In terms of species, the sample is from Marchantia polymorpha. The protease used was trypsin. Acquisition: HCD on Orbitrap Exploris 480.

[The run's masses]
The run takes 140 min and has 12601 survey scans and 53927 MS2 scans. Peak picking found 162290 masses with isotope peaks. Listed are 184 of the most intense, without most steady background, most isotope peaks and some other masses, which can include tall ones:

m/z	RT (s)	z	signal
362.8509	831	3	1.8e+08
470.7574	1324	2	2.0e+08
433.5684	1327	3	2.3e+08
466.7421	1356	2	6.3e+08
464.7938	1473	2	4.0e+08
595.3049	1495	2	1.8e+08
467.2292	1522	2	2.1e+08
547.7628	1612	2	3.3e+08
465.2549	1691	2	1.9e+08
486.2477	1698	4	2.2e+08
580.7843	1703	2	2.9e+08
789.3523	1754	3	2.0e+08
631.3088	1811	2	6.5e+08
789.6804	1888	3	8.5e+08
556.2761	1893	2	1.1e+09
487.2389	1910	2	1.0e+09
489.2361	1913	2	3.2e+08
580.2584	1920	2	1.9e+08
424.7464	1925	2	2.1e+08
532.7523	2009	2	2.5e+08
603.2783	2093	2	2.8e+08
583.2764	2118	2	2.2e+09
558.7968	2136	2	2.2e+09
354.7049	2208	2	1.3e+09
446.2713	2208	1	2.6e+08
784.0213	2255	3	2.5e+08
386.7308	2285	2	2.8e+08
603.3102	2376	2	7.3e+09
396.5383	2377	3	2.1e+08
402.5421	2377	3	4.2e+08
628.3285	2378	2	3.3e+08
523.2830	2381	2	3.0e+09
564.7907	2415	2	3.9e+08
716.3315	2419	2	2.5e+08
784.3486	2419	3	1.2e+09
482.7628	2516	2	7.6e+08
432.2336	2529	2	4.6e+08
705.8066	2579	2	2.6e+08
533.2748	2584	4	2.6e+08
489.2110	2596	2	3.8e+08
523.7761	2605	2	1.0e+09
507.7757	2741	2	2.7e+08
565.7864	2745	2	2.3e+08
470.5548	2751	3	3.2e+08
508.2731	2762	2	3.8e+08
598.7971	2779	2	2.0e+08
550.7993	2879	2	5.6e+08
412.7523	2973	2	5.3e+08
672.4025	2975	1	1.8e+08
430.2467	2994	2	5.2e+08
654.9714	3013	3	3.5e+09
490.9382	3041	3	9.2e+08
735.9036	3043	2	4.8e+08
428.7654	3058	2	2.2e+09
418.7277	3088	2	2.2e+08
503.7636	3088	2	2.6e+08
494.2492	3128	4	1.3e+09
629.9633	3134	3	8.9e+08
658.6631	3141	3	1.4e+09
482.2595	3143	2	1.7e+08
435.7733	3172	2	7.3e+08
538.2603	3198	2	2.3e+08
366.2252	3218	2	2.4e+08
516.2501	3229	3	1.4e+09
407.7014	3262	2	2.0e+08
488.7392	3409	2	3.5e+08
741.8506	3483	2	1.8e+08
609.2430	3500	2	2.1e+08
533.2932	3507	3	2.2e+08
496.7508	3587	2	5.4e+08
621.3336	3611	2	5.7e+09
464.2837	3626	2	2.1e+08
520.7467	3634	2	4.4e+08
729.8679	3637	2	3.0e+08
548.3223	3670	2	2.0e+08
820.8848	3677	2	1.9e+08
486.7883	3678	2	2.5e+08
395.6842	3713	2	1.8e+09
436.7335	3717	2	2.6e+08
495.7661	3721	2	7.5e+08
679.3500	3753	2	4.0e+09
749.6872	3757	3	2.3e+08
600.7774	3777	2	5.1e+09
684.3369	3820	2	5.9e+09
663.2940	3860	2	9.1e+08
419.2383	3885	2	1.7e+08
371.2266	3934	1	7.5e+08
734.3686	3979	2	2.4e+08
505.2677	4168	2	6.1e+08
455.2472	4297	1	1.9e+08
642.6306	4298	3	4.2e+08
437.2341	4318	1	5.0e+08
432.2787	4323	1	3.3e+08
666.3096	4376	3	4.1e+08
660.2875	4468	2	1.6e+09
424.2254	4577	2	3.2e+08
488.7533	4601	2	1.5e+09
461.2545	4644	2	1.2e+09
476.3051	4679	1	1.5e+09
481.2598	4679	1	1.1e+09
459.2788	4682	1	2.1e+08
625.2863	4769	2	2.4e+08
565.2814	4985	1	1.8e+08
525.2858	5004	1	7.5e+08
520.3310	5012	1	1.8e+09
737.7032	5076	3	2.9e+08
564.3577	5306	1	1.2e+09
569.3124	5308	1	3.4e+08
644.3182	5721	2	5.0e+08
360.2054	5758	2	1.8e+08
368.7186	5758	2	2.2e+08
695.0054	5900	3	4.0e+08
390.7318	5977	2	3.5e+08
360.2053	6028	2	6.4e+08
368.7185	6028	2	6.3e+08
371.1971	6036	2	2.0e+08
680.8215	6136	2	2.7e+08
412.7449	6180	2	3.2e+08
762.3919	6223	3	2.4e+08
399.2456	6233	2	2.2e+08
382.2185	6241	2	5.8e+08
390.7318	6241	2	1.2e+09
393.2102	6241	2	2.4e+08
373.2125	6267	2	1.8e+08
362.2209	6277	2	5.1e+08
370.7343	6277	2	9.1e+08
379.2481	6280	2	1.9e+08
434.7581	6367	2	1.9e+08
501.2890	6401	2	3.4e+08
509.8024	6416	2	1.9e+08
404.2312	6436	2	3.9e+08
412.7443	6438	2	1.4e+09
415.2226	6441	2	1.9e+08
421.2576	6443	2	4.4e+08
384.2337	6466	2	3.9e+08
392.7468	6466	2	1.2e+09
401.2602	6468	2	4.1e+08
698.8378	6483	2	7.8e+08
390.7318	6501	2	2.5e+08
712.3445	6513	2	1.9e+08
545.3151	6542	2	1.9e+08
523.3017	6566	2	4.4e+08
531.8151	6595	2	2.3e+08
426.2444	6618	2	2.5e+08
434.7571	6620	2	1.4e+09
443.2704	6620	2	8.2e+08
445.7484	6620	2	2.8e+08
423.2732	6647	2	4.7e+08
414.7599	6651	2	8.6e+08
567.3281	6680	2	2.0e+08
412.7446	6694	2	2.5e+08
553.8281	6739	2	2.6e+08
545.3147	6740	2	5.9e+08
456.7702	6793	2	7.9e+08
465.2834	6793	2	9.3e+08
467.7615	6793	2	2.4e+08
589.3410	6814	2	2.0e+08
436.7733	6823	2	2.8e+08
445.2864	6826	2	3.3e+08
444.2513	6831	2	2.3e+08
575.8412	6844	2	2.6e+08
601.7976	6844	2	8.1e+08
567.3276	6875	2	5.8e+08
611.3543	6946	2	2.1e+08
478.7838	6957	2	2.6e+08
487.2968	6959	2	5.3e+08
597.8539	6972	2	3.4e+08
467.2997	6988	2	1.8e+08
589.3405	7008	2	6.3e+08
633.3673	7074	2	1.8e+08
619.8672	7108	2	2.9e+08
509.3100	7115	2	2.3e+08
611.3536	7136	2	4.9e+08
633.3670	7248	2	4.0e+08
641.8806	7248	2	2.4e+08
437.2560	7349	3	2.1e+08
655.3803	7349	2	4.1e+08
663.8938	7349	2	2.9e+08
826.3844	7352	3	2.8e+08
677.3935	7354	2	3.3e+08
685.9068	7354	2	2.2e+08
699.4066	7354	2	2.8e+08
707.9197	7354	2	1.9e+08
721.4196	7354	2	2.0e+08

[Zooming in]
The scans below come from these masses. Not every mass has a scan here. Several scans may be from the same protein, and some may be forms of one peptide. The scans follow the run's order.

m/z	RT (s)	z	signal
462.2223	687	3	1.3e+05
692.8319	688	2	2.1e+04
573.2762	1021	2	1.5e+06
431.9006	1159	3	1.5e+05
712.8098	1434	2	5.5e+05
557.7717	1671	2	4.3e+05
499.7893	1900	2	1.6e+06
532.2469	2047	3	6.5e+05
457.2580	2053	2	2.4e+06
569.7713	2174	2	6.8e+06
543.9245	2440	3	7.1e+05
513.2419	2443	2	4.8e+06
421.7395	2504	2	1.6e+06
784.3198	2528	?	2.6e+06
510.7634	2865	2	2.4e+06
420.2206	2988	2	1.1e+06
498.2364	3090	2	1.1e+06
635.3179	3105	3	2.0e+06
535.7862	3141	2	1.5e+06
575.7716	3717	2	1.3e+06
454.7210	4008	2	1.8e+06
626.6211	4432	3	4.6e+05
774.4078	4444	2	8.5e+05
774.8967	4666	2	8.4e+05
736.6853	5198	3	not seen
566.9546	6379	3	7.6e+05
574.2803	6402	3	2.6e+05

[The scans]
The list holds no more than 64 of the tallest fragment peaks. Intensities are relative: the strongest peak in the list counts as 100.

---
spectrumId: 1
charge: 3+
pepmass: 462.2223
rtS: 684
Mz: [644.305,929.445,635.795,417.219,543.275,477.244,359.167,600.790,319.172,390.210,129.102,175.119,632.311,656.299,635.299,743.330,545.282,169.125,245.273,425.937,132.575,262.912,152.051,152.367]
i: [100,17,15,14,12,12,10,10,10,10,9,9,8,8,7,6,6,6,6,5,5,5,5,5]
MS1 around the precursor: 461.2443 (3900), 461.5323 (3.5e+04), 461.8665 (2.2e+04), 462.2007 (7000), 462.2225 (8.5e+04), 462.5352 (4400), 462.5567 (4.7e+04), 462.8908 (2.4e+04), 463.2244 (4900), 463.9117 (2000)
Matched peaks:
175.119  y1
417.219  y3
545.282  y4
632.311  y5
929.445  y8
543.275  y9^2
600.790  y10^2
644.305  y11^2
635.299  y11-H2O^2
635.795  y11-NH3^2
359.167  internal-SDR
Likeliest peptide: PSDRPAESQQNR (near certain, 99%)

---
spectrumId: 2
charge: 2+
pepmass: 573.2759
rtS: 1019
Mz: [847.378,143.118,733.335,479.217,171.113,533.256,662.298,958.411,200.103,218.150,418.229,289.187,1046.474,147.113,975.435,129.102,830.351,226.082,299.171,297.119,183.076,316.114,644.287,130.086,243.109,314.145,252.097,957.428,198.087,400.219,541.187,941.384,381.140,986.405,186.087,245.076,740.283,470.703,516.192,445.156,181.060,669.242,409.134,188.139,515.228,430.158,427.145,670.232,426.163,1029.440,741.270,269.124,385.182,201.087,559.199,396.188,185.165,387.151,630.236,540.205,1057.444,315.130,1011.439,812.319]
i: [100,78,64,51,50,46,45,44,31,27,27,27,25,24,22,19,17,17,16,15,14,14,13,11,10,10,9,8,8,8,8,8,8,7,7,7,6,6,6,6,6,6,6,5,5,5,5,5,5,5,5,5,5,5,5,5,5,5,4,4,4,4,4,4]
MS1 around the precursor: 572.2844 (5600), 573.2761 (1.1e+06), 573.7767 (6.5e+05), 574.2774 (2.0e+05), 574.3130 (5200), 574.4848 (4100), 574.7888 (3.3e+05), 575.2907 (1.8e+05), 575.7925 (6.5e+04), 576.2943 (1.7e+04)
Matched peaks:
147.113  y1
218.150  y2
289.187  y3
418.229  y4
533.256  y5
662.298  y6
733.335  y7
847.378  y8
975.435  y9
1046.474  y10
171.113  b2
299.171  b3
129.102  y1-H2O
130.086  y1-NH3
400.219  y4-H2O
644.287  y6-H2O
830.351  y8-NH3
957.428  y9-H2O
958.411  y9-NH3
479.217  y9-H2O^2
1029.440  y10-NH3
515.228  y10-NH3^2
396.188  b4-NH3
143.118  a2
183.076  internal-AE-H2O
186.087  internal-NA
200.103  internal-AQ
201.087  internal-AE
243.109  internal-QN
245.076  internal-ED
297.119  internal-NAE-H2O
314.145  internal-AQN
315.130  internal-NAE
316.114  internal-AED
385.182  internal-AQNA
387.151  internal-DEAA
430.158  internal-NAED
445.156  internal-AEDE
Likeliest peptide: VAQNAEDEAAK (near certain, 99%)

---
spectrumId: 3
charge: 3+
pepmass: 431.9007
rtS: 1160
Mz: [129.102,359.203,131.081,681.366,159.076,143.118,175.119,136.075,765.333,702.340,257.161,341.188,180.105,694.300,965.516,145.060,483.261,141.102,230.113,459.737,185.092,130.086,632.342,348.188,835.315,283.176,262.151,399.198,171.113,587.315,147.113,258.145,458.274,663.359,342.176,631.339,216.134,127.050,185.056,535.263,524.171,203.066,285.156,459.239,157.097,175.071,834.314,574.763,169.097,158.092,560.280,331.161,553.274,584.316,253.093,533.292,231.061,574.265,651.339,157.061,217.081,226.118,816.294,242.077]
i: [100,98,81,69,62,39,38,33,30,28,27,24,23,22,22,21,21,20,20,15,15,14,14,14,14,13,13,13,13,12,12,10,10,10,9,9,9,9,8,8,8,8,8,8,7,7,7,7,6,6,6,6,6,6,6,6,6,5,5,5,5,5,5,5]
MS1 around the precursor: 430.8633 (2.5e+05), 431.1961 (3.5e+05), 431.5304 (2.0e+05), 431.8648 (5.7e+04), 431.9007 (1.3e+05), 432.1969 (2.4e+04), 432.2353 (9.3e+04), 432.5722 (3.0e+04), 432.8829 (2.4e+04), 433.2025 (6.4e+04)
Matched peaks:
147.113  y1
399.198  y3
584.316  y5
681.366  y6
341.188  y6^2
965.516  y10
483.261  y10^2
159.076  b2
230.113  b3
129.102  y1-H2O
130.086  y1-NH3
663.359  y6-H2O
131.081  a2
283.176  internal-PGK
285.156  internal-AVGG
535.263  internal-PGKHD
Likeliest peptide: SAAVGGGLPGKHDK (near certain, 99%)
Probable second peptide in the scan: GSDDSKDEVPSR (3+), giving b2 145.060, y1 175.119, y2 262.151, y3 359.203, y4 458.274, y5 587.315, y6 702.340, b8 834.314

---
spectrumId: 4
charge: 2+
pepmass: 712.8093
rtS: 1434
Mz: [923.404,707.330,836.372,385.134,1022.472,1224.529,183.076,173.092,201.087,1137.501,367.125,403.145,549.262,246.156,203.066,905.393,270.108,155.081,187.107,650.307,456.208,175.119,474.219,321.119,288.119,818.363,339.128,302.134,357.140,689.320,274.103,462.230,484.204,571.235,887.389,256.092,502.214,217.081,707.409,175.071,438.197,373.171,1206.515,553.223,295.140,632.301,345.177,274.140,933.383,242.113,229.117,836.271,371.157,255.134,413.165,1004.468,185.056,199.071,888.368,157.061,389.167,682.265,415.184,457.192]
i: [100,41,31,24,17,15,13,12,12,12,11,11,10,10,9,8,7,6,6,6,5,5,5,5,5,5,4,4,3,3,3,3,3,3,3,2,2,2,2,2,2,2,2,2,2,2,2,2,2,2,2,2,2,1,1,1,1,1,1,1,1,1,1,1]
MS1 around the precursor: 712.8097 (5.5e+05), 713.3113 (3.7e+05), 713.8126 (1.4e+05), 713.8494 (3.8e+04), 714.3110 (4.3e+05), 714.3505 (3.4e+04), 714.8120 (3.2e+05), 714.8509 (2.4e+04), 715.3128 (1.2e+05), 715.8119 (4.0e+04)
Matched peaks:
175.119  y1
246.156  y2
462.230  y4
549.262  y5
650.307  y6
707.330  y7
836.372  y8
923.404  y9
1022.472  y10
1137.501  y11
1224.529  y12
201.087  b2
288.119  b3
403.145  b4
502.214  b5
632.301  y6-H2O
689.320  y7-H2O
818.363  y8-H2O
905.393  y9-H2O
1004.468  y10-H2O
1206.515  y12-H2O
183.076  b2-H2O
270.108  b3-H2O
385.134  b4-H2O
484.204  b5-H2O
571.235  b6-H2O
173.092  a2
474.219  a5
157.061  internal-SS-H2O
175.071  internal-SS
185.056  internal-SD-H2O
187.107  internal-VS
199.071  internal-SE-H2O
203.066  internal-SD
217.081  internal-SE
256.092  internal-ASD-H2O
274.103  internal-ASD
302.134  internal-SDV
373.171  internal-ASDV
389.167  internal-SDVS
Likeliest peptide: EASDVSEGTSSEAR (near certain, 99%)

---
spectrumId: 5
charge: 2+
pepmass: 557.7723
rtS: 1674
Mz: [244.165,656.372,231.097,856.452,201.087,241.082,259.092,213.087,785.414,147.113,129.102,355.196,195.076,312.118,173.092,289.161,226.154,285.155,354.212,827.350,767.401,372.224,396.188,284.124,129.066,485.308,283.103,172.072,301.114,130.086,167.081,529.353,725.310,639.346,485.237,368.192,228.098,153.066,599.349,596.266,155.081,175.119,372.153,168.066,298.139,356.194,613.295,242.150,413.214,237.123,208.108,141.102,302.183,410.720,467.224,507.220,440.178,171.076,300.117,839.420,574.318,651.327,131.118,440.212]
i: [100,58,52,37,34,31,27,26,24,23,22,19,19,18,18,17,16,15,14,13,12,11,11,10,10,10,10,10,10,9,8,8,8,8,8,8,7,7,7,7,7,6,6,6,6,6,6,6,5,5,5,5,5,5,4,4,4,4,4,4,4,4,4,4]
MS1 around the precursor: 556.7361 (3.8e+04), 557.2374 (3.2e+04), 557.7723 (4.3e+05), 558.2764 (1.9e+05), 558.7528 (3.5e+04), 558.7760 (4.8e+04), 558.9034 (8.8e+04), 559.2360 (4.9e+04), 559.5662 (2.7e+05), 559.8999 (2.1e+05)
Matched peaks:
147.113  y1
244.165  y2
372.224  y3
485.308  y4
599.349  y5
656.372  y6
785.414  y7
856.452  y8
259.092  b2
129.102  y1-H2O
130.086  y1-NH3
226.154  y2-H2O
354.212  y3-H2O
355.196  y3-NH3
639.346  y6-NH3
767.401  y7-H2O
839.420  y8-NH3
241.082  b2-H2O
312.118  b3-H2O
725.310  b7-H2O
231.097  a2
172.072  internal-GN
173.092  internal-EA-CO
201.087  internal-EA
242.150  internal-LQ
283.103  internal-EGN-H2O
285.155  internal-GNL
301.114  internal-EGN
356.194  internal-NLQ
372.153  internal-AEGN
413.214  internal-GNLQ
Likeliest peptide: EEAEGNLQPK (near certain, 99%)

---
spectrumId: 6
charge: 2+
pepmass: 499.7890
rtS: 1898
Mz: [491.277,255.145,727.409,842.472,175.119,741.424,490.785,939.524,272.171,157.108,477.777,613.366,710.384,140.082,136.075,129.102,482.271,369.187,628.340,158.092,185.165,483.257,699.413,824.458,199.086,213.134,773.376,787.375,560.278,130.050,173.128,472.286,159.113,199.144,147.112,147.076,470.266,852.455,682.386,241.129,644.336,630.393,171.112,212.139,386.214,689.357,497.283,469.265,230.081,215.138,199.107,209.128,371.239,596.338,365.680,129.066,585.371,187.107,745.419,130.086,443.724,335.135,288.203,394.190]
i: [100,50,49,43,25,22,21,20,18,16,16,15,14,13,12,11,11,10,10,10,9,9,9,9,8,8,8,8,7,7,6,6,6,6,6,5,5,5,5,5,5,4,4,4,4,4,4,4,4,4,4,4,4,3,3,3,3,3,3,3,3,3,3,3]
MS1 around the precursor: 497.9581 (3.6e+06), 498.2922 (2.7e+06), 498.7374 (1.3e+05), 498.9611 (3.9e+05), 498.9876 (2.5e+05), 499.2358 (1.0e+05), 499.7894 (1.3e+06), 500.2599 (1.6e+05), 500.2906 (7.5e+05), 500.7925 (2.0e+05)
Matched peaks:
175.119  y1
272.171  y2
386.214  y3
628.340  y5
741.424  y6
842.472  y7
371.239  b3
613.366  b5
727.409  b6
824.458  b7
157.108  y1-H2O
158.092  y1-NH3
255.145  y2-NH3
369.187  y3-NH3
241.129  b2-NH3
482.271  b4-H2O
483.257  b4-NH3
596.338  b5-NH3
710.384  b6-NH3
585.371  a5
699.413  a6
490.785  prec-H2O^2
491.277  prec-NH3^2
215.138  internal-TL
Likeliest peptide: RTLEINPR (near certain, 99%)

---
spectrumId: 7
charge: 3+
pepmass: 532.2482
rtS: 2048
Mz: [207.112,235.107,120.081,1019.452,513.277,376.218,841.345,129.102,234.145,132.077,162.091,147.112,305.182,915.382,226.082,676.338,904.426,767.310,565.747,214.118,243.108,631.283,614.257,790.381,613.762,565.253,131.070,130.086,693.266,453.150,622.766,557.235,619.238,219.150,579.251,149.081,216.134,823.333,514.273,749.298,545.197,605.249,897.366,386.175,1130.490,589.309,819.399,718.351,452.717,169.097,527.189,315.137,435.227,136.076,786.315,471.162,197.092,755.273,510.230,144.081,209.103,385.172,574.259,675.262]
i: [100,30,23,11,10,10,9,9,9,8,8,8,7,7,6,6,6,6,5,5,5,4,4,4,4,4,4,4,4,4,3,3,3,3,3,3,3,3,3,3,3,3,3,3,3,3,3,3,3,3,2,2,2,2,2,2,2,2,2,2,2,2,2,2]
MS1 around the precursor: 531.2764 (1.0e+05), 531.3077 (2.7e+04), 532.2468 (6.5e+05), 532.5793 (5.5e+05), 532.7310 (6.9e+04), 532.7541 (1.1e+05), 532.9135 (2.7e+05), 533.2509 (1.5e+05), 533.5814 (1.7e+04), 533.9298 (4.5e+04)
Matched peaks:
147.112  y1
234.145  y2
305.182  y3
376.218  y4
513.277  y5
676.338  y6
790.381  y7
904.426  y8
452.717  y8^2
1019.452  y9
510.230  y9^2
574.259  y10^2
631.283  y11^2
235.107  b2
129.102  y1-H2O
130.086  y1-NH3
216.134  y2-H2O
1130.490  y10-NH3
565.253  y10-H2O^2
565.747  y10-NH3^2
622.766  y11-NH3^2
207.112  a2
209.103  internal-HA
214.118  internal-VN
243.108  internal-NQ
120.081  immonium F
136.076  immonium Y
Likeliest peptide: SFVNQDNNYHAASK (very likely, 90%)

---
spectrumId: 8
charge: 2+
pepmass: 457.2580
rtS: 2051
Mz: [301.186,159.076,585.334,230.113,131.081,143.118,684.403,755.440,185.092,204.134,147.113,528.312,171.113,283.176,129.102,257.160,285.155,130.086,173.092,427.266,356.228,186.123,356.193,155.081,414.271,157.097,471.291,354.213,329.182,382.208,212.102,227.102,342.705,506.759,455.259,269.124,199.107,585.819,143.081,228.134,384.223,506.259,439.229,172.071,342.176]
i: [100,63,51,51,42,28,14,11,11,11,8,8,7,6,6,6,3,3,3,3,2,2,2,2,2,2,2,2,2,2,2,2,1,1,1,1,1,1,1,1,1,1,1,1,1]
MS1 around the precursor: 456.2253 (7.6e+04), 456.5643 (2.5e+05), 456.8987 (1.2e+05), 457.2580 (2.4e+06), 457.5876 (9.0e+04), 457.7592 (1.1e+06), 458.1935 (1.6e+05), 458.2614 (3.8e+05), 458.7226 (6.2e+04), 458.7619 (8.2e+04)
Against scan 3, this peptide measures about 380.18 Da lighter. Shared peaks include scan 3's b2, b3 and y1. Moved by the same mass: that scan's y5 to 204.134 (y2 here), y6 to 301.186 (y3 here), y10 to 585.334 (y7 here).
Matched peaks:
147.113  y1
204.134  y2
301.186  y3
414.271  y4
471.291  y5
528.312  y6
585.334  y7
684.403  y8
342.705  y8^2
755.440  y9
159.076  b2
230.113  b3
329.182  b4
129.102  y1-H2O
130.086  y1-NH3
186.123  y2-H2O
283.176  y3-H2O
212.102  b3-H2O
131.081  a2
143.081  internal-AA
143.118  internal-AV-CO
155.081  internal-PG
157.097  internal-VG
171.113  internal-AV
172.071  internal-GGG
228.134  internal-AVG
285.155  internal-AVGG
Likeliest peptide: SAAVGGGLPGK (near certain, 99%)

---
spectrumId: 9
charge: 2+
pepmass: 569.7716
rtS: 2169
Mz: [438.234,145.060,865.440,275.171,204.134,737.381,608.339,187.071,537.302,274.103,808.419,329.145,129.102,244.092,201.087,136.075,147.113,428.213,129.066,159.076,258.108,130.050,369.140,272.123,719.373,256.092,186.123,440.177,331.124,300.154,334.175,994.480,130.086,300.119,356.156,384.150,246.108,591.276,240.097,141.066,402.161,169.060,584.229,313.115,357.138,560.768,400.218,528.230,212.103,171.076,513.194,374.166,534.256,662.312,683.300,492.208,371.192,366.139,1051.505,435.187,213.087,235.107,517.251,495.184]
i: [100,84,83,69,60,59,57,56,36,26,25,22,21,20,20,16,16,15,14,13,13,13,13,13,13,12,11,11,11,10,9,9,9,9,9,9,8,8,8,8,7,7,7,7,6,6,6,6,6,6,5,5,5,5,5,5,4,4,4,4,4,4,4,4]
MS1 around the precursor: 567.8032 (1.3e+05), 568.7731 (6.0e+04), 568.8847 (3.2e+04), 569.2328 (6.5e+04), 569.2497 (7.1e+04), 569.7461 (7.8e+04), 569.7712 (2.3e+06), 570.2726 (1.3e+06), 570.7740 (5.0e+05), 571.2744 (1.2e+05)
Matched peaks:
147.113  y1
204.134  y2
275.171  y3
438.234  y4
537.302  y5
608.339  y6
737.381  y7
808.419  y8
865.440  y9
994.480  y10
1051.505  y11
145.060  b2
274.103  b3
331.124  b4
402.161  b5
129.102  y1-H2O
130.086  y1-NH3
186.123  y2-H2O
719.373  y7-H2O
517.251  y11-H2O^2
256.092  b3-H2O
313.115  b4-H2O
384.150  b5-H2O
513.194  b6-H2O
584.229  b7-H2O
683.300  b8-H2O
246.108  a3
374.166  a5
560.768  prec-H2O^2
129.066  internal-GA
159.076  internal-GE-CO
169.060  internal-GE-H2O
187.071  internal-GE
201.087  internal-AE
235.107  internal-YA
240.097  internal-EGA-H2O
244.092  internal-GEG
258.108  internal-EGA
272.123  internal-AEA
300.154  internal-EAV
329.145  internal-GAEA
334.175  internal-AVY
371.192  internal-AEAV
136.075  immonium Y
Likeliest peptide: SGEGAEAVYAGK (near certain, 99%)

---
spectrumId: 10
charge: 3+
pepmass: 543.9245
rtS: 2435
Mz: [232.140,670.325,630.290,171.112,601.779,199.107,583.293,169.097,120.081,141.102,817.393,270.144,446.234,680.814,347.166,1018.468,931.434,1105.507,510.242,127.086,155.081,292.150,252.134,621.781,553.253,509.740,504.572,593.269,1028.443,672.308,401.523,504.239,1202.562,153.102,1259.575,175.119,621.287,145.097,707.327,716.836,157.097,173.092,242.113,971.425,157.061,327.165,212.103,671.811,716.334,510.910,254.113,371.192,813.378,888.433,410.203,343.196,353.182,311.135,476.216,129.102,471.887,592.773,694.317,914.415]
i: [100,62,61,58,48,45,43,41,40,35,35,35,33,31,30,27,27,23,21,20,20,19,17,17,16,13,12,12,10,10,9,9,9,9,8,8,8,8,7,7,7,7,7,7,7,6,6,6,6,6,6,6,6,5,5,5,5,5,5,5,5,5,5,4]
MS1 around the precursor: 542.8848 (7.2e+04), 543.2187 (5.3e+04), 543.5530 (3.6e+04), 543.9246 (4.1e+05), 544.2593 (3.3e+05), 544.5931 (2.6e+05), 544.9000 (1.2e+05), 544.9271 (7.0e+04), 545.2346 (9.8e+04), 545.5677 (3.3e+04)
Matched peaks:
175.119  y1
232.140  y2
347.166  y3
446.234  y4
583.293  y5
292.150  y5^2
670.325  y6
817.393  y7
931.434  y8
1018.468  y9
509.740  y9^2
1105.507  y10
553.253  y10^2
1202.562  y11
601.779  y11^2
1259.575  y12
630.290  y12^2
680.814  y13^2
716.334  y14^2
510.242  y15^3
199.107  b2
270.144  b3
371.192  b4
813.378  b9
592.773  b12^2
914.415  y8-NH3
593.269  y11-NH3^2
621.287  y12-H2O^2
621.781  y12-NH3^2
671.811  y13-H2O^2
707.327  y14-H2O^2
252.134  b3-H2O
353.182  b4-H2O
410.203  b5-H2O
171.112  a2
343.196  a4
127.086  internal-GP-CO
141.102  internal-PA-CO
145.097  internal-AT-CO
155.081  internal-GP
169.097  internal-PA
173.092  internal-AT
242.113  internal-GPS
327.165  internal-PATG
120.081  immonium F
716.836  y14^2 13C
Likeliest peptide: TPATGPSSNFSHVDGR (near certain, 99%)

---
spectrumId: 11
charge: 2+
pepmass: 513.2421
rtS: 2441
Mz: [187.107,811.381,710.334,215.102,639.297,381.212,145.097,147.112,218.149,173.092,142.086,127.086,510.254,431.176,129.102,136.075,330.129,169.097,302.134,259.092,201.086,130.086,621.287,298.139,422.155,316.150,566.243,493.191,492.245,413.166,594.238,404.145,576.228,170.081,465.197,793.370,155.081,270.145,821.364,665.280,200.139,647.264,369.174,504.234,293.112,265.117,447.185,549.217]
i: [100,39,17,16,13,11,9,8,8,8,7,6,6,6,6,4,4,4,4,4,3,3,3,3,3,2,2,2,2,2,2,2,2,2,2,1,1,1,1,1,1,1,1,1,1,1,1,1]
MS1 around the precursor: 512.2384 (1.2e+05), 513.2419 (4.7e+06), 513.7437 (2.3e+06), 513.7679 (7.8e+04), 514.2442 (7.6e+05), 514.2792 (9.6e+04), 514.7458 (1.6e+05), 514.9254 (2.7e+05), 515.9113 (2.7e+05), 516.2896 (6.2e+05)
Matched peaks:
147.112  y1
218.149  y2
381.212  y3
510.254  y4
639.297  y5
710.334  y6
811.381  y7
215.102  b2
316.150  b3
129.102  y1-H2O
130.086  y1-NH3
200.139  y2-H2O
492.245  y4-H2O
621.287  y5-H2O
793.370  y7-H2O
298.139  b3-H2O
369.174  b4-H2O
187.107  a2
504.234  prec-H2O^2
145.097  internal-TA-CO
155.081  internal-TA-H2O
173.092  internal-TA
201.086  internal-AE
259.092  internal-EE
265.117  internal-EY-CO
293.112  internal-EY
302.134  internal-TAE
330.129  internal-AEE
404.145  internal-EEY-H2O
422.155  internal-EEY
431.176  internal-TAEE
493.191  internal-AEEY
136.075  immonium Y
Likeliest peptide: DVTAEEYAK (near certain, 99%)

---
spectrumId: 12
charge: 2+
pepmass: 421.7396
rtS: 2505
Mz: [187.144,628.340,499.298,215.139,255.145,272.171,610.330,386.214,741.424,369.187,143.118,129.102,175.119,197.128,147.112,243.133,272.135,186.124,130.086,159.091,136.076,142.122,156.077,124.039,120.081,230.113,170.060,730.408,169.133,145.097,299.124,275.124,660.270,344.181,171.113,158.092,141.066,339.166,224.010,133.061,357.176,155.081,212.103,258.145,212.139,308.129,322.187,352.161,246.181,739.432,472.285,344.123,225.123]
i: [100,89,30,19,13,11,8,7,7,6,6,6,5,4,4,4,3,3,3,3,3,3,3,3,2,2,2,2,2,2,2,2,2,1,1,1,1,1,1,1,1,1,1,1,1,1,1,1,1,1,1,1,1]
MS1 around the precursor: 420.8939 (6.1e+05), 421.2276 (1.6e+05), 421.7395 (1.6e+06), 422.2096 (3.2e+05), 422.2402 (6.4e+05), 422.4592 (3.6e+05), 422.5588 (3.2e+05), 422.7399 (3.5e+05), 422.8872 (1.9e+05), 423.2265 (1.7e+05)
Relative to scan 6, the neutral mass is about 156.10 Da lighter. The peaks in common include scan 6's y1, y2, y3, y5 and y6. Shifted by that mass: scan 6's b3 to 215.139 (b2 here).
Matched peaks:
175.119  y1
272.171  y2
386.214  y3
499.298  y4
628.340  y5
741.424  y6
215.139  b2
344.181  b3
158.092  y1-NH3
255.145  y2-NH3
369.187  y3-NH3
610.330  y5-H2O
197.128  b2-H2O
187.144  a2
212.103  internal-NP
225.123  internal-LE-H2O
243.133  internal-LE
339.166  internal-EIN-H2O
357.176  internal-EIN
Likeliest peptide: TLEINPR (near certain, 99%)

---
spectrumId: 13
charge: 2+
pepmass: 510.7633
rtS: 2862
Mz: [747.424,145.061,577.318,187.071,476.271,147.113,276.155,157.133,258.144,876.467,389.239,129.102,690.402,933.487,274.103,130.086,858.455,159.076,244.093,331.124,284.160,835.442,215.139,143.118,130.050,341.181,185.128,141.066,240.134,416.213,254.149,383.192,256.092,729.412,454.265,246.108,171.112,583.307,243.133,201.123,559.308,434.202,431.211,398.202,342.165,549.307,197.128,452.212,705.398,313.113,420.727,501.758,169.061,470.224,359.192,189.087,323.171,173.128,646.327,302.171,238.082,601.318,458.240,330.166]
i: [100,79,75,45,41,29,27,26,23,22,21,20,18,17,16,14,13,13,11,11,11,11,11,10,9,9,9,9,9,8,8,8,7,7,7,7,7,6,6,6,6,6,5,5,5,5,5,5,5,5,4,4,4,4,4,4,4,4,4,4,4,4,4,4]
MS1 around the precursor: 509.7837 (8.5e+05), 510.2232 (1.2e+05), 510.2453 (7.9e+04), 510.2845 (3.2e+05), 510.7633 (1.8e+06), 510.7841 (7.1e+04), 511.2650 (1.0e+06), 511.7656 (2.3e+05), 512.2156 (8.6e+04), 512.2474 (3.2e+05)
Matched peaks:
147.113  y1
276.155  y2
389.239  y3
476.271  y4
577.318  y5
690.402  y6
747.424  y7
876.467  y8
933.487  y9
145.061  b2
274.103  b3
331.124  b4
129.102  y1-H2O
130.086  y1-NH3
258.144  y2-H2O
559.308  y5-H2O
729.412  y7-H2O
858.455  y8-H2O
458.240  y9-H2O^2
256.092  b3-H2O
313.113  b4-H2O
246.108  a3
501.758  prec-H2O^2
143.118  internal-GL-CO
159.076  internal-GE-CO
169.061  internal-GE-H2O
171.112  internal-GL
173.128  internal-SL-CO
187.071  internal-GE
189.087  internal-TS
197.128  internal-LT-H2O
201.123  internal-SL
215.139  internal-LT
243.133  internal-LE
244.093  internal-GEG
284.160  internal-LTS-H2O
302.171  internal-LTS
330.166  internal-SLE
359.192  internal-GLTS
431.211  internal-TSLE
Likeliest peptide: SGEGLTSLEK (near certain, 99%)

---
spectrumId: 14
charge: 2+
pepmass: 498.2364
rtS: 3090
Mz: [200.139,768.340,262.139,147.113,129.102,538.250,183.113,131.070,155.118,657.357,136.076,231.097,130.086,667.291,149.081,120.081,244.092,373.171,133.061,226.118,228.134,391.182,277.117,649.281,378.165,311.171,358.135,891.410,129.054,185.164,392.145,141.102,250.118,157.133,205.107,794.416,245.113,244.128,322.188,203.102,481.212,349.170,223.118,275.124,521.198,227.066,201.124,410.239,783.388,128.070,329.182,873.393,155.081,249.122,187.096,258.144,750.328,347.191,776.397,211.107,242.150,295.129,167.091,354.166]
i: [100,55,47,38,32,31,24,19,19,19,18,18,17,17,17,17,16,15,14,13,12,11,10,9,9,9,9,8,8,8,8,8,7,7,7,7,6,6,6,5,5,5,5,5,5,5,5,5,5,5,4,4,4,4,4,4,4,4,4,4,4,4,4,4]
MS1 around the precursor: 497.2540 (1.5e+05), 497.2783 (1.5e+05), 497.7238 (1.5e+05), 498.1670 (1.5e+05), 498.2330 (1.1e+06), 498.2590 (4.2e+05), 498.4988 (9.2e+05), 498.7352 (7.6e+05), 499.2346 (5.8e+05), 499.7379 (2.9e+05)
Matched peaks:
147.113  y1
262.139  y2
391.182  y3
538.250  y4
667.291  y5
768.340  y6
228.134  b2
329.182  b3
129.102  y1-H2O
130.086  y1-NH3
244.128  y2-H2O
245.113  y2-NH3
373.171  y3-H2O
649.281  y5-H2O
750.328  y6-H2O
211.107  b2-NH3
311.171  b3-H2O
200.139  a2
203.102  internal-TE-CO
231.097  internal-TE
249.122  internal-EF-CO
277.117  internal-EF
378.165  internal-TEF
392.145  internal-FED
120.081  immonium F
Likeliest peptide: NLTEFEDK (near certain, 99%)

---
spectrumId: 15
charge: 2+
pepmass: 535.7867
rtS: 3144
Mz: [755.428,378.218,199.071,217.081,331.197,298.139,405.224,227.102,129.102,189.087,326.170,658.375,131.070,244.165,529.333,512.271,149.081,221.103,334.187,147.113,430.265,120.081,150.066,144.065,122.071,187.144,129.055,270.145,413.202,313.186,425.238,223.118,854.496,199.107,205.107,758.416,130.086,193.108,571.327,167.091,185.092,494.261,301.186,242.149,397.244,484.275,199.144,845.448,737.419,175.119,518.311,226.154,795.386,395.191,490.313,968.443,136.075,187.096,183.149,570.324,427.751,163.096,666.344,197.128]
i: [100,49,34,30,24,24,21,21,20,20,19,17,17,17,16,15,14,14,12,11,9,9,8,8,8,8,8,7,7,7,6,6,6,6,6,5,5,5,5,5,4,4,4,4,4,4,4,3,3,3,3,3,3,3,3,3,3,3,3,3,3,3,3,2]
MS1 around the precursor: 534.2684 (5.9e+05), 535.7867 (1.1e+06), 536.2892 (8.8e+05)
Matched peaks:
147.113  y1
244.165  y2
331.197  y3
430.265  y4
529.333  y5
658.375  y6
755.428  y7
378.218  y7^2
854.496  y8
427.751  y8^2
217.081  b2
413.202  b4
129.102  y1-H2O
130.086  y1-NH3
226.154  y2-H2O
313.186  y3-H2O
737.419  y7-H2O
199.071  b2-H2O
298.139  b3-H2O
395.191  b4-H2O
189.087  a2
185.092  internal-SP
197.128  internal-VP
199.107  internal-PE-CO
199.144  internal-VV
227.102  internal-PE
326.170  internal-VPE
425.238  internal-VPEV
512.271  internal-PEVVS
Likeliest peptide: DTVPEVVSPK (near certain, 99%)

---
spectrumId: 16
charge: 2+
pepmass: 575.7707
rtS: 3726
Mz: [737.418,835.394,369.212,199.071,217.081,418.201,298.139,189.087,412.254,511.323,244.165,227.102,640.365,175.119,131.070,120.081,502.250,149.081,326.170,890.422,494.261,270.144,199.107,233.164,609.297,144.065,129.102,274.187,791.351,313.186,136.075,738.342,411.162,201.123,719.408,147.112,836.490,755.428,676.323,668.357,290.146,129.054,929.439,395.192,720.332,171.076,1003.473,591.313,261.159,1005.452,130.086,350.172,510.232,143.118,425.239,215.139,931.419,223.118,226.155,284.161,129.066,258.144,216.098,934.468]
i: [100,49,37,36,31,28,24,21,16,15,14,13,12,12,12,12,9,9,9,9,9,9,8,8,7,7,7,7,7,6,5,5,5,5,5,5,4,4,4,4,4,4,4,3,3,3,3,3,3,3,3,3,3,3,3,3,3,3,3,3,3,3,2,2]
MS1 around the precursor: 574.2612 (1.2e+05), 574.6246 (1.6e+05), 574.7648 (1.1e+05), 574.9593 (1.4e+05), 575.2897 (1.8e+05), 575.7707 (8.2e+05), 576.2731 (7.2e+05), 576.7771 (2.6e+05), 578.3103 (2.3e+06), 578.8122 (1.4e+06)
Against scan 15, this peptide measures about 79.97 Da heavier. Recurring here: that scan's b2, y1 and y2. Moved by the same mass: that scan's y3 to 411.162, y4 to 510.232, y5 to 609.297, y6 to 738.342, y7 to 835.394.
Matched peaks:
147.112  y1
244.165  y2
411.162  y3
510.232  y4
609.297  y5
738.342  y6
835.394  y7
418.201  y7^2
934.468  y8
217.081  b2
129.102  y1-H2O
130.086  y1-NH3
226.155  y2-H2O
313.186  y3-H3PO4
412.254  y4-H3PO4
511.323  y5-H3PO4
640.365  y6-H3PO4
720.332  y6-H2O
737.418  y7-H3PO4
369.212  y7-H3PO4^2
836.490  y8-H3PO4
199.071  b2-H2O
298.139  b3-H2O
395.192  b4-H2O
189.087  a2
199.107  internal-PE-CO
201.123  internal-TV
227.102  internal-PE
326.170  internal-VPE
425.239  internal-VPEV
Likeliest peptide: DTVPEVVS[Phospho]PK (near certain, 99%)

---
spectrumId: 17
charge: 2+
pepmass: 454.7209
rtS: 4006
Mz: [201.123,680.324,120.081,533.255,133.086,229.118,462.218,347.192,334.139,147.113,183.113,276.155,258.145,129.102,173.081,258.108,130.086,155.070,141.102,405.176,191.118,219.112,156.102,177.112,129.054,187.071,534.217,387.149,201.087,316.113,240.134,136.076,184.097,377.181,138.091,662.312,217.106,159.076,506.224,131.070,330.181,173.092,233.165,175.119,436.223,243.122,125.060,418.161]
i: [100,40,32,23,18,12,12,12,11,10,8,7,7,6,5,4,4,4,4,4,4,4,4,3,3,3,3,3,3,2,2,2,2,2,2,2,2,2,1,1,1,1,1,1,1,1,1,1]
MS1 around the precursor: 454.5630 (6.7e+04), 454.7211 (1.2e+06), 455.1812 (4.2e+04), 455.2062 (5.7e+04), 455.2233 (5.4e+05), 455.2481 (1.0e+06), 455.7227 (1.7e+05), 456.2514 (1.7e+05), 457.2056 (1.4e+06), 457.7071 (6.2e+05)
Matched peaks:
147.113  y1
276.155  y2
347.192  y3
462.218  y4
533.255  y5
680.324  y6
229.118  b2
129.102  y1-H2O
130.086  y1-NH3
258.145  y2-H2O
662.312  y6-H2O
201.123  a2
159.076  internal-AD-CO
173.092  internal-AE-CO
187.071  internal-AD
191.118  internal-FA-CO
201.087  internal-AE
219.112  internal-FA
258.108  internal-ADA
316.113  internal-DAE
334.139  internal-FAD
387.149  internal-ADAE
405.176  internal-FADA
120.081  immonium F
Likeliest peptide: DLFADAEK (near certain, 99%)

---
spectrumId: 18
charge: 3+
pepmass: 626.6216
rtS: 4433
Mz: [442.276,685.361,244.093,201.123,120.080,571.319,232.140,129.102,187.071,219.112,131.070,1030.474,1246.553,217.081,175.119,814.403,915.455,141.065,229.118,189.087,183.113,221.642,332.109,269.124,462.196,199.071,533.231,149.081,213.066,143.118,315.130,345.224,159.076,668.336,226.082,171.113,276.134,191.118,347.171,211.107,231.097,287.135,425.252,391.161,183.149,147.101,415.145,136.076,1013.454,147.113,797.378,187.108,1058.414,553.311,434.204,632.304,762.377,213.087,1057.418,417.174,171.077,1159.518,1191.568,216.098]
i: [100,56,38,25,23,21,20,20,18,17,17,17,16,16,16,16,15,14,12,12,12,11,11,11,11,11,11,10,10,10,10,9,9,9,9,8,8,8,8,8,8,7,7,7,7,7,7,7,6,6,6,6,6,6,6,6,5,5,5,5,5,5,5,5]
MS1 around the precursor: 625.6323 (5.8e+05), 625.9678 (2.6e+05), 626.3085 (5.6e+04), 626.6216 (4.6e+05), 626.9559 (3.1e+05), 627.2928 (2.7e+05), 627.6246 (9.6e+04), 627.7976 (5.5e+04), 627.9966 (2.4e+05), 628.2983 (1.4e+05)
Matched peaks:
175.119  y1
232.140  y2
345.224  y3
442.276  y4
221.642  y4^2
571.319  y5
685.361  y6
814.403  y7
915.455  y8
1030.474  y9
1159.518  y10
1246.553  y11
187.071  b2
244.093  b3
315.130  b4
462.196  b5
533.231  b6
632.304  b7
425.252  y4-NH3
553.311  y5-H2O
668.336  y6-NH3
797.378  y7-NH3
1013.454  y9-NH3
226.082  b3-H2O
159.076  a2
216.098  a3
287.135  a4
434.204  a5
143.118  internal-AV-CO
171.113  internal-AV
187.108  internal-VS
189.087  internal-SE-CO
191.118  internal-AF-CO
199.071  internal-SE-H2O
213.087  internal-TE-H2O
217.081  internal-SE
219.112  internal-AF
231.097  internal-TE
276.134  internal-GAF
332.109  internal-SED
347.171  internal-GAFA
391.161  internal-DGAF
120.080  immonium F
Likeliest peptide: ADGAFAVSEDTENEPLGR (near certain, 99%)

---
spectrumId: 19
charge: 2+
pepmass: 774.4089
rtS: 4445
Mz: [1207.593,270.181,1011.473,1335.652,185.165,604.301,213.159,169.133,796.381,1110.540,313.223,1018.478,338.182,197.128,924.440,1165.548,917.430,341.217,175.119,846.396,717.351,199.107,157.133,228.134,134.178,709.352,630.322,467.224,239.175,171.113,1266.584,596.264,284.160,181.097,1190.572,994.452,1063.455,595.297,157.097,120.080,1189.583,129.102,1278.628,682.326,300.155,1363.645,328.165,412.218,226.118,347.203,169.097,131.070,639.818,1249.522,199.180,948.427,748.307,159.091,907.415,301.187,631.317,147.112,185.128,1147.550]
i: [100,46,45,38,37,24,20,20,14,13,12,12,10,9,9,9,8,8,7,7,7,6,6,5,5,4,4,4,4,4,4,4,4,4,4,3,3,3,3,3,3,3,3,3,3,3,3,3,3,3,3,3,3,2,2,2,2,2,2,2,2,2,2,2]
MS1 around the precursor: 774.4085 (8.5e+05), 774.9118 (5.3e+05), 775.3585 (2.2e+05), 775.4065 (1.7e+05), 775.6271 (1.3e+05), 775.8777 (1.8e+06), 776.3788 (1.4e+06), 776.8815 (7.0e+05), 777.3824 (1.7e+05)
Matched peaks:
175.119  y1
338.182  y2
467.224  y3
596.264  y4
709.352  y5
796.381  y6
924.440  y7
1011.473  y8
1110.540  y9
1207.593  y10
604.301  y10^2
1278.628  y11
639.818  y11^2
1335.652  y12
213.159  b2
270.181  b3
341.217  b4
907.415  y7-NH3
994.452  y8-NH3
1189.583  y10-H2O
1190.572  y10-NH3
595.297  y10-H2O^2
185.165  a2
313.223  a4
129.102  internal-VG-CO
157.097  internal-VG
169.097  internal-AP
169.133  internal-PV-CO
197.128  internal-PV
226.118  internal-GAP
228.134  internal-VGA
284.160  internal-PVS
412.218  internal-PVSQ
Likeliest peptide: LVGAPVSQSLEEYR (near certain, 99%)
Probable second peptide in the scan: ALPTFTAESPADATR (2+), giving b2 185.128, y3 347.203, y6 630.322, y7 717.351, y8 846.396, y9 917.430, y10 1018.478, y11 1165.548, y13 1363.645

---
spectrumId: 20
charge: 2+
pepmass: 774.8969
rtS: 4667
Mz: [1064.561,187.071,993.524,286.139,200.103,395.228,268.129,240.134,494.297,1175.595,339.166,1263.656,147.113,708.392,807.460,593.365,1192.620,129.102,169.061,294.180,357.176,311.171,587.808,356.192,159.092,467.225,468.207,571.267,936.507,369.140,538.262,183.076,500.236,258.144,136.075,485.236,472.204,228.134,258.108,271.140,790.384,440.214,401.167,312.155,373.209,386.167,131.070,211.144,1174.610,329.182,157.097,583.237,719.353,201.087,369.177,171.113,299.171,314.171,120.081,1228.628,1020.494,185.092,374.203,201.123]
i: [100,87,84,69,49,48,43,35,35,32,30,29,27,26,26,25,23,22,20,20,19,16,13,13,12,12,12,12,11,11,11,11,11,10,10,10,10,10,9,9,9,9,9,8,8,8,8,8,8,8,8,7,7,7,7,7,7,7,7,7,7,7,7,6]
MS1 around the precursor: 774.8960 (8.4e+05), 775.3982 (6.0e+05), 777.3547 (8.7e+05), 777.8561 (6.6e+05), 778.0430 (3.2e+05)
Matched peaks:
147.113  y1
294.180  y2
395.228  y3
494.297  y4
593.365  y5
708.392  y6
807.460  y7
936.507  y8
993.524  y9
1064.561  y10
1192.620  y11
1263.656  y12
187.071  b2
286.139  b3
357.176  b4
485.236  b5
129.102  y1-H2O
1174.610  y11-H2O
1175.595  y11-NH3
587.808  y11-H2O^2
169.061  b2-H2O
268.129  b3-H2O
339.166  b4-H2O
467.225  b5-H2O
468.207  b5-NH3
538.262  b6-H2O
258.144  a3
329.182  a4
157.097  internal-GV
171.113  internal-VA
200.103  internal-AQ
201.123  internal-VT
228.134  internal-GVA
258.108  internal-AGE
271.140  internal-AQA
299.171  internal-VAQ
314.171  internal-VDV
356.192  internal-GVAQ
386.167  internal-QAGE
401.167  internal-GEVD
120.081  immonium F
Likeliest peptide: EGVAQAGEVDVVTFK (near certain, 99%)

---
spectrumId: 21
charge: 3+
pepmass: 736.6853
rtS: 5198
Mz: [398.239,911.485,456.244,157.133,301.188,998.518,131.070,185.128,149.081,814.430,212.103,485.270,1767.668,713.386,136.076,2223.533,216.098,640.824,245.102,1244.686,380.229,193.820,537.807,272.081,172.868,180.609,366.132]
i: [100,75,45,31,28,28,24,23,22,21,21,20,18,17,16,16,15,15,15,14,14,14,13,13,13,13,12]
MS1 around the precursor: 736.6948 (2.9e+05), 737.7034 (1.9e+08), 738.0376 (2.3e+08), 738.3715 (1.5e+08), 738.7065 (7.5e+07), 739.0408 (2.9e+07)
Matched peaks:
301.188  y3
398.239  y4
485.270  y5
713.386  y7
814.430  y8
911.485  y9
456.244  y9^2
998.518  y10
640.824  y13^2
185.128  b2
380.229  y4-H2O
157.133  a2
212.103  internal-PN
366.132  internal-SYD
136.076  immonium Y
Likeliest peptide: ALSYDGFSSPNASPTDLSPPGK (very likely, 90%)

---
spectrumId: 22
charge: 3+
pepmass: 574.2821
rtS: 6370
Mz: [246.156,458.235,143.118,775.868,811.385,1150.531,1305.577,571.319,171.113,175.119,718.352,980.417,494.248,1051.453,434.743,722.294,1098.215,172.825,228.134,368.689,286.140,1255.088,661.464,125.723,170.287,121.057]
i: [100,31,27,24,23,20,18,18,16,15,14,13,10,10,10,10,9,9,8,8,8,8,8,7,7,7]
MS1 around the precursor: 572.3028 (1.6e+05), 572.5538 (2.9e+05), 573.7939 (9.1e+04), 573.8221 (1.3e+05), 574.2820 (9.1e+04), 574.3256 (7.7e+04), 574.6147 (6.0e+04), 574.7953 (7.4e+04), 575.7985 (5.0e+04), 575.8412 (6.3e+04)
Matched peaks:
175.119  y1
246.156  y2
458.235  y4
571.319  y5
718.352  y13^2
775.868  y14^2
811.385  y15^2
171.113  b2
286.140  b3
722.294  b7
1150.531  b11
143.118  a2
Likeliest peptide: VADALDDLSLDIPDAR and a sodium ion in place of a proton (+21.982 Da), position not fixed by the fragments (very likely, 90%)

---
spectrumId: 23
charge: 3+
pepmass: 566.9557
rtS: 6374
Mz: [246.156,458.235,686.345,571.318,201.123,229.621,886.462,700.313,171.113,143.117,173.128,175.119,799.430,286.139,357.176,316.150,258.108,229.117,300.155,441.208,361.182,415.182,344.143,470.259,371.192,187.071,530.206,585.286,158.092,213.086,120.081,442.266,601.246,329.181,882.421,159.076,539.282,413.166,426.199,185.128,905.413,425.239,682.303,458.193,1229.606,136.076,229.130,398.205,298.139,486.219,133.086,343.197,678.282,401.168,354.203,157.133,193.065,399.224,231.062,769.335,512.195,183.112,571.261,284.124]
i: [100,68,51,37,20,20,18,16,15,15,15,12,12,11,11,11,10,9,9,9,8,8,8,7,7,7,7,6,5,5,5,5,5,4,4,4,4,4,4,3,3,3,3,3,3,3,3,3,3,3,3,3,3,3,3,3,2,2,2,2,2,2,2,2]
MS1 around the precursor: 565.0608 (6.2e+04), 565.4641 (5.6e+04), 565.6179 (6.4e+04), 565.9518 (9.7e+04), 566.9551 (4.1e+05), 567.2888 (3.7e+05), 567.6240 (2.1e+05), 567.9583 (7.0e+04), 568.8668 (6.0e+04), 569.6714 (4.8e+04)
Against scan 22, the neutral mass is about 21.98 Da lighter. Recurring here: scan 22's b2, b3, y1, y2, y4 and y5. Shifted by that mass: scan 22's b7 to 700.313.
Matched peaks:
175.119  y1
246.156  y2
361.182  y3
458.235  y4
229.621  y4^2
571.318  y5
686.345  y6
799.430  y7
886.462  y8
1229.606  y11
171.113  b2
286.139  b3
357.176  b4
470.259  b5
585.286  b6
700.313  b7
158.092  y1-NH3
229.130  y2-NH3
441.208  y4-NH3
682.303  b7-H2O
882.421  b9-H2O
143.117  a2
329.181  a4
442.266  a5
157.133  internal-AL-CO
159.076  internal-AD-CO
173.128  internal-LS-CO
183.112  internal-LS-H2O
185.128  internal-AL
187.071  internal-AD
201.123  internal-LS
213.086  internal-PD
229.117  internal-LD
231.062  internal-DD
258.108  internal-ADA
284.124  internal-PDA
298.139  internal-DLS-H2O
300.155  internal-DAL
316.150  internal-DLS
344.143  internal-LDD
371.192  internal-ADAL
415.182  internal-DALD
Likeliest peptide: VADALDDLSLDIPDAR (near certain, 99%)

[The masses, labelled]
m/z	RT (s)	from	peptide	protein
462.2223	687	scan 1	PSDRPAESQQNR	C3H1-type domain-containing protein (A0A176W9I8)
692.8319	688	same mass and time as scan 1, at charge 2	PSDRPAESQQNR	C3H1-type domain-containing protein (A0A176W9I8)
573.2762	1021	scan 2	VAQNAEDEAAK	Endoplasmin homolog (A0A176VZX9)
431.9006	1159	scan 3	SAAVGGGLPGKHDK	MI domain-containing protein (A0A176VVE9)
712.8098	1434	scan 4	EASDVSEGTSSEAR	Aminotransferase class V domain-containing protein (A0A176VD07)
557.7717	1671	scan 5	EEAEGNLQPK	Aminotransferase class V domain-containing protein (A0A176VD07)
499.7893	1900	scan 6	RTLEINPR	Endoplasmin homolog (A0A176VZX9)
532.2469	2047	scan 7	SFVNQDNNYHAASK	Aminotransferase class V domain-containing protein (A0A176VD07)
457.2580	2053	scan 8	SAAVGGGLPGK	MI domain-containing protein (A0A176VVE9)
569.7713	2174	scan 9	SGEGAEAVYAGK	Vesicle-fusing ATPase (A0AAF6BM07)
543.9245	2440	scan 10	TPATGPSSNFSHVDGR	Aminotransferase class V domain-containing protein (A0A176VD07)
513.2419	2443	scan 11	DVTAEEYAK	Endoplasmin homolog (A0A176VZX9)
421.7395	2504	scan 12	TLEINPR	Endoplasmin homolog (A0A176VZX9)
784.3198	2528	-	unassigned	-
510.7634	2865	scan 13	SGEGLTSLEK	Endoplasmin homolog (A0A176VZX9)
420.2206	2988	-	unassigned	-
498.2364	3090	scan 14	NLTEFEDK	Endoplasmin homolog (A0A176VZX9)
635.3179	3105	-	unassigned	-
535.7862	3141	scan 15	DTVPEVVSPK	MI domain-containing protein (A0A176VVE9)
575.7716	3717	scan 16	DTVPEVVS[Phospho]PK	MI domain-containing protein (A0A176VVE9)
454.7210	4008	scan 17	DLFADAEK	Vesicle-fusing ATPase (A0AAF6BM07)
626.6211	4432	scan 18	ADGAFAVSEDTENEPLGR	Endoplasmin homolog (A0A176VZX9)
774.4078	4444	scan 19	LVGAPVSQSLEEYR	MI domain-containing protein (A0A176VVE9)
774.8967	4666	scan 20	EGVAQAGEVDVVTFK	MI domain-containing protein (A0A176VVE9)
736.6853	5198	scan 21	ALSYDGFSSPNASPTDLSPPGK	Uncharacterized protein (A0A176VCQ9)
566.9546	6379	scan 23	VADALDDLSLDIPDAR	MI domain-containing protein (A0A176VVE9)
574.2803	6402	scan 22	VADALDDLSLDIPDAR and a sodium ion in place of a proton (+21.982 Da), position not fixed by the fragments	MI domain-containing protein (A0A176VVE9)

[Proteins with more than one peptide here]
- Scans 2, 6, 11, 12, 13, 14 and 18: 7 peptides of Endoplasmin homolog (AXG93_4324s1130, A0A176VZX9). These scans cover residues 231-248, 358-366, 552-561, 614-621, 714-721 and 732-742 of its 844 residues.
- Scans 3, 8, 15, 16, 19, 20, 22 and 23: 6 peptides of MI domain-containing protein (AXG93_4343s1630, A0A176VVE9). These scans cover residues 24-33, 47-60, 110-123, 408-422 and 662-677 of its 711 residues.
- Scans 4, 5, 7 and 10: 4 peptides of Aminotransferase class V domain-containing protein (AXG93_2396s1050, A0A176VD07). These scans cover residues 414-427, 842-851, 872-885 and 1003-1018 of its 1565 residues.
- Scans 9 and 17: 2 peptides of Vesicle-fusing ATPase (Mp_6g00330, A0AAF6BM07). These scans cover residues 331-338 and 742-753 of its 770 residues.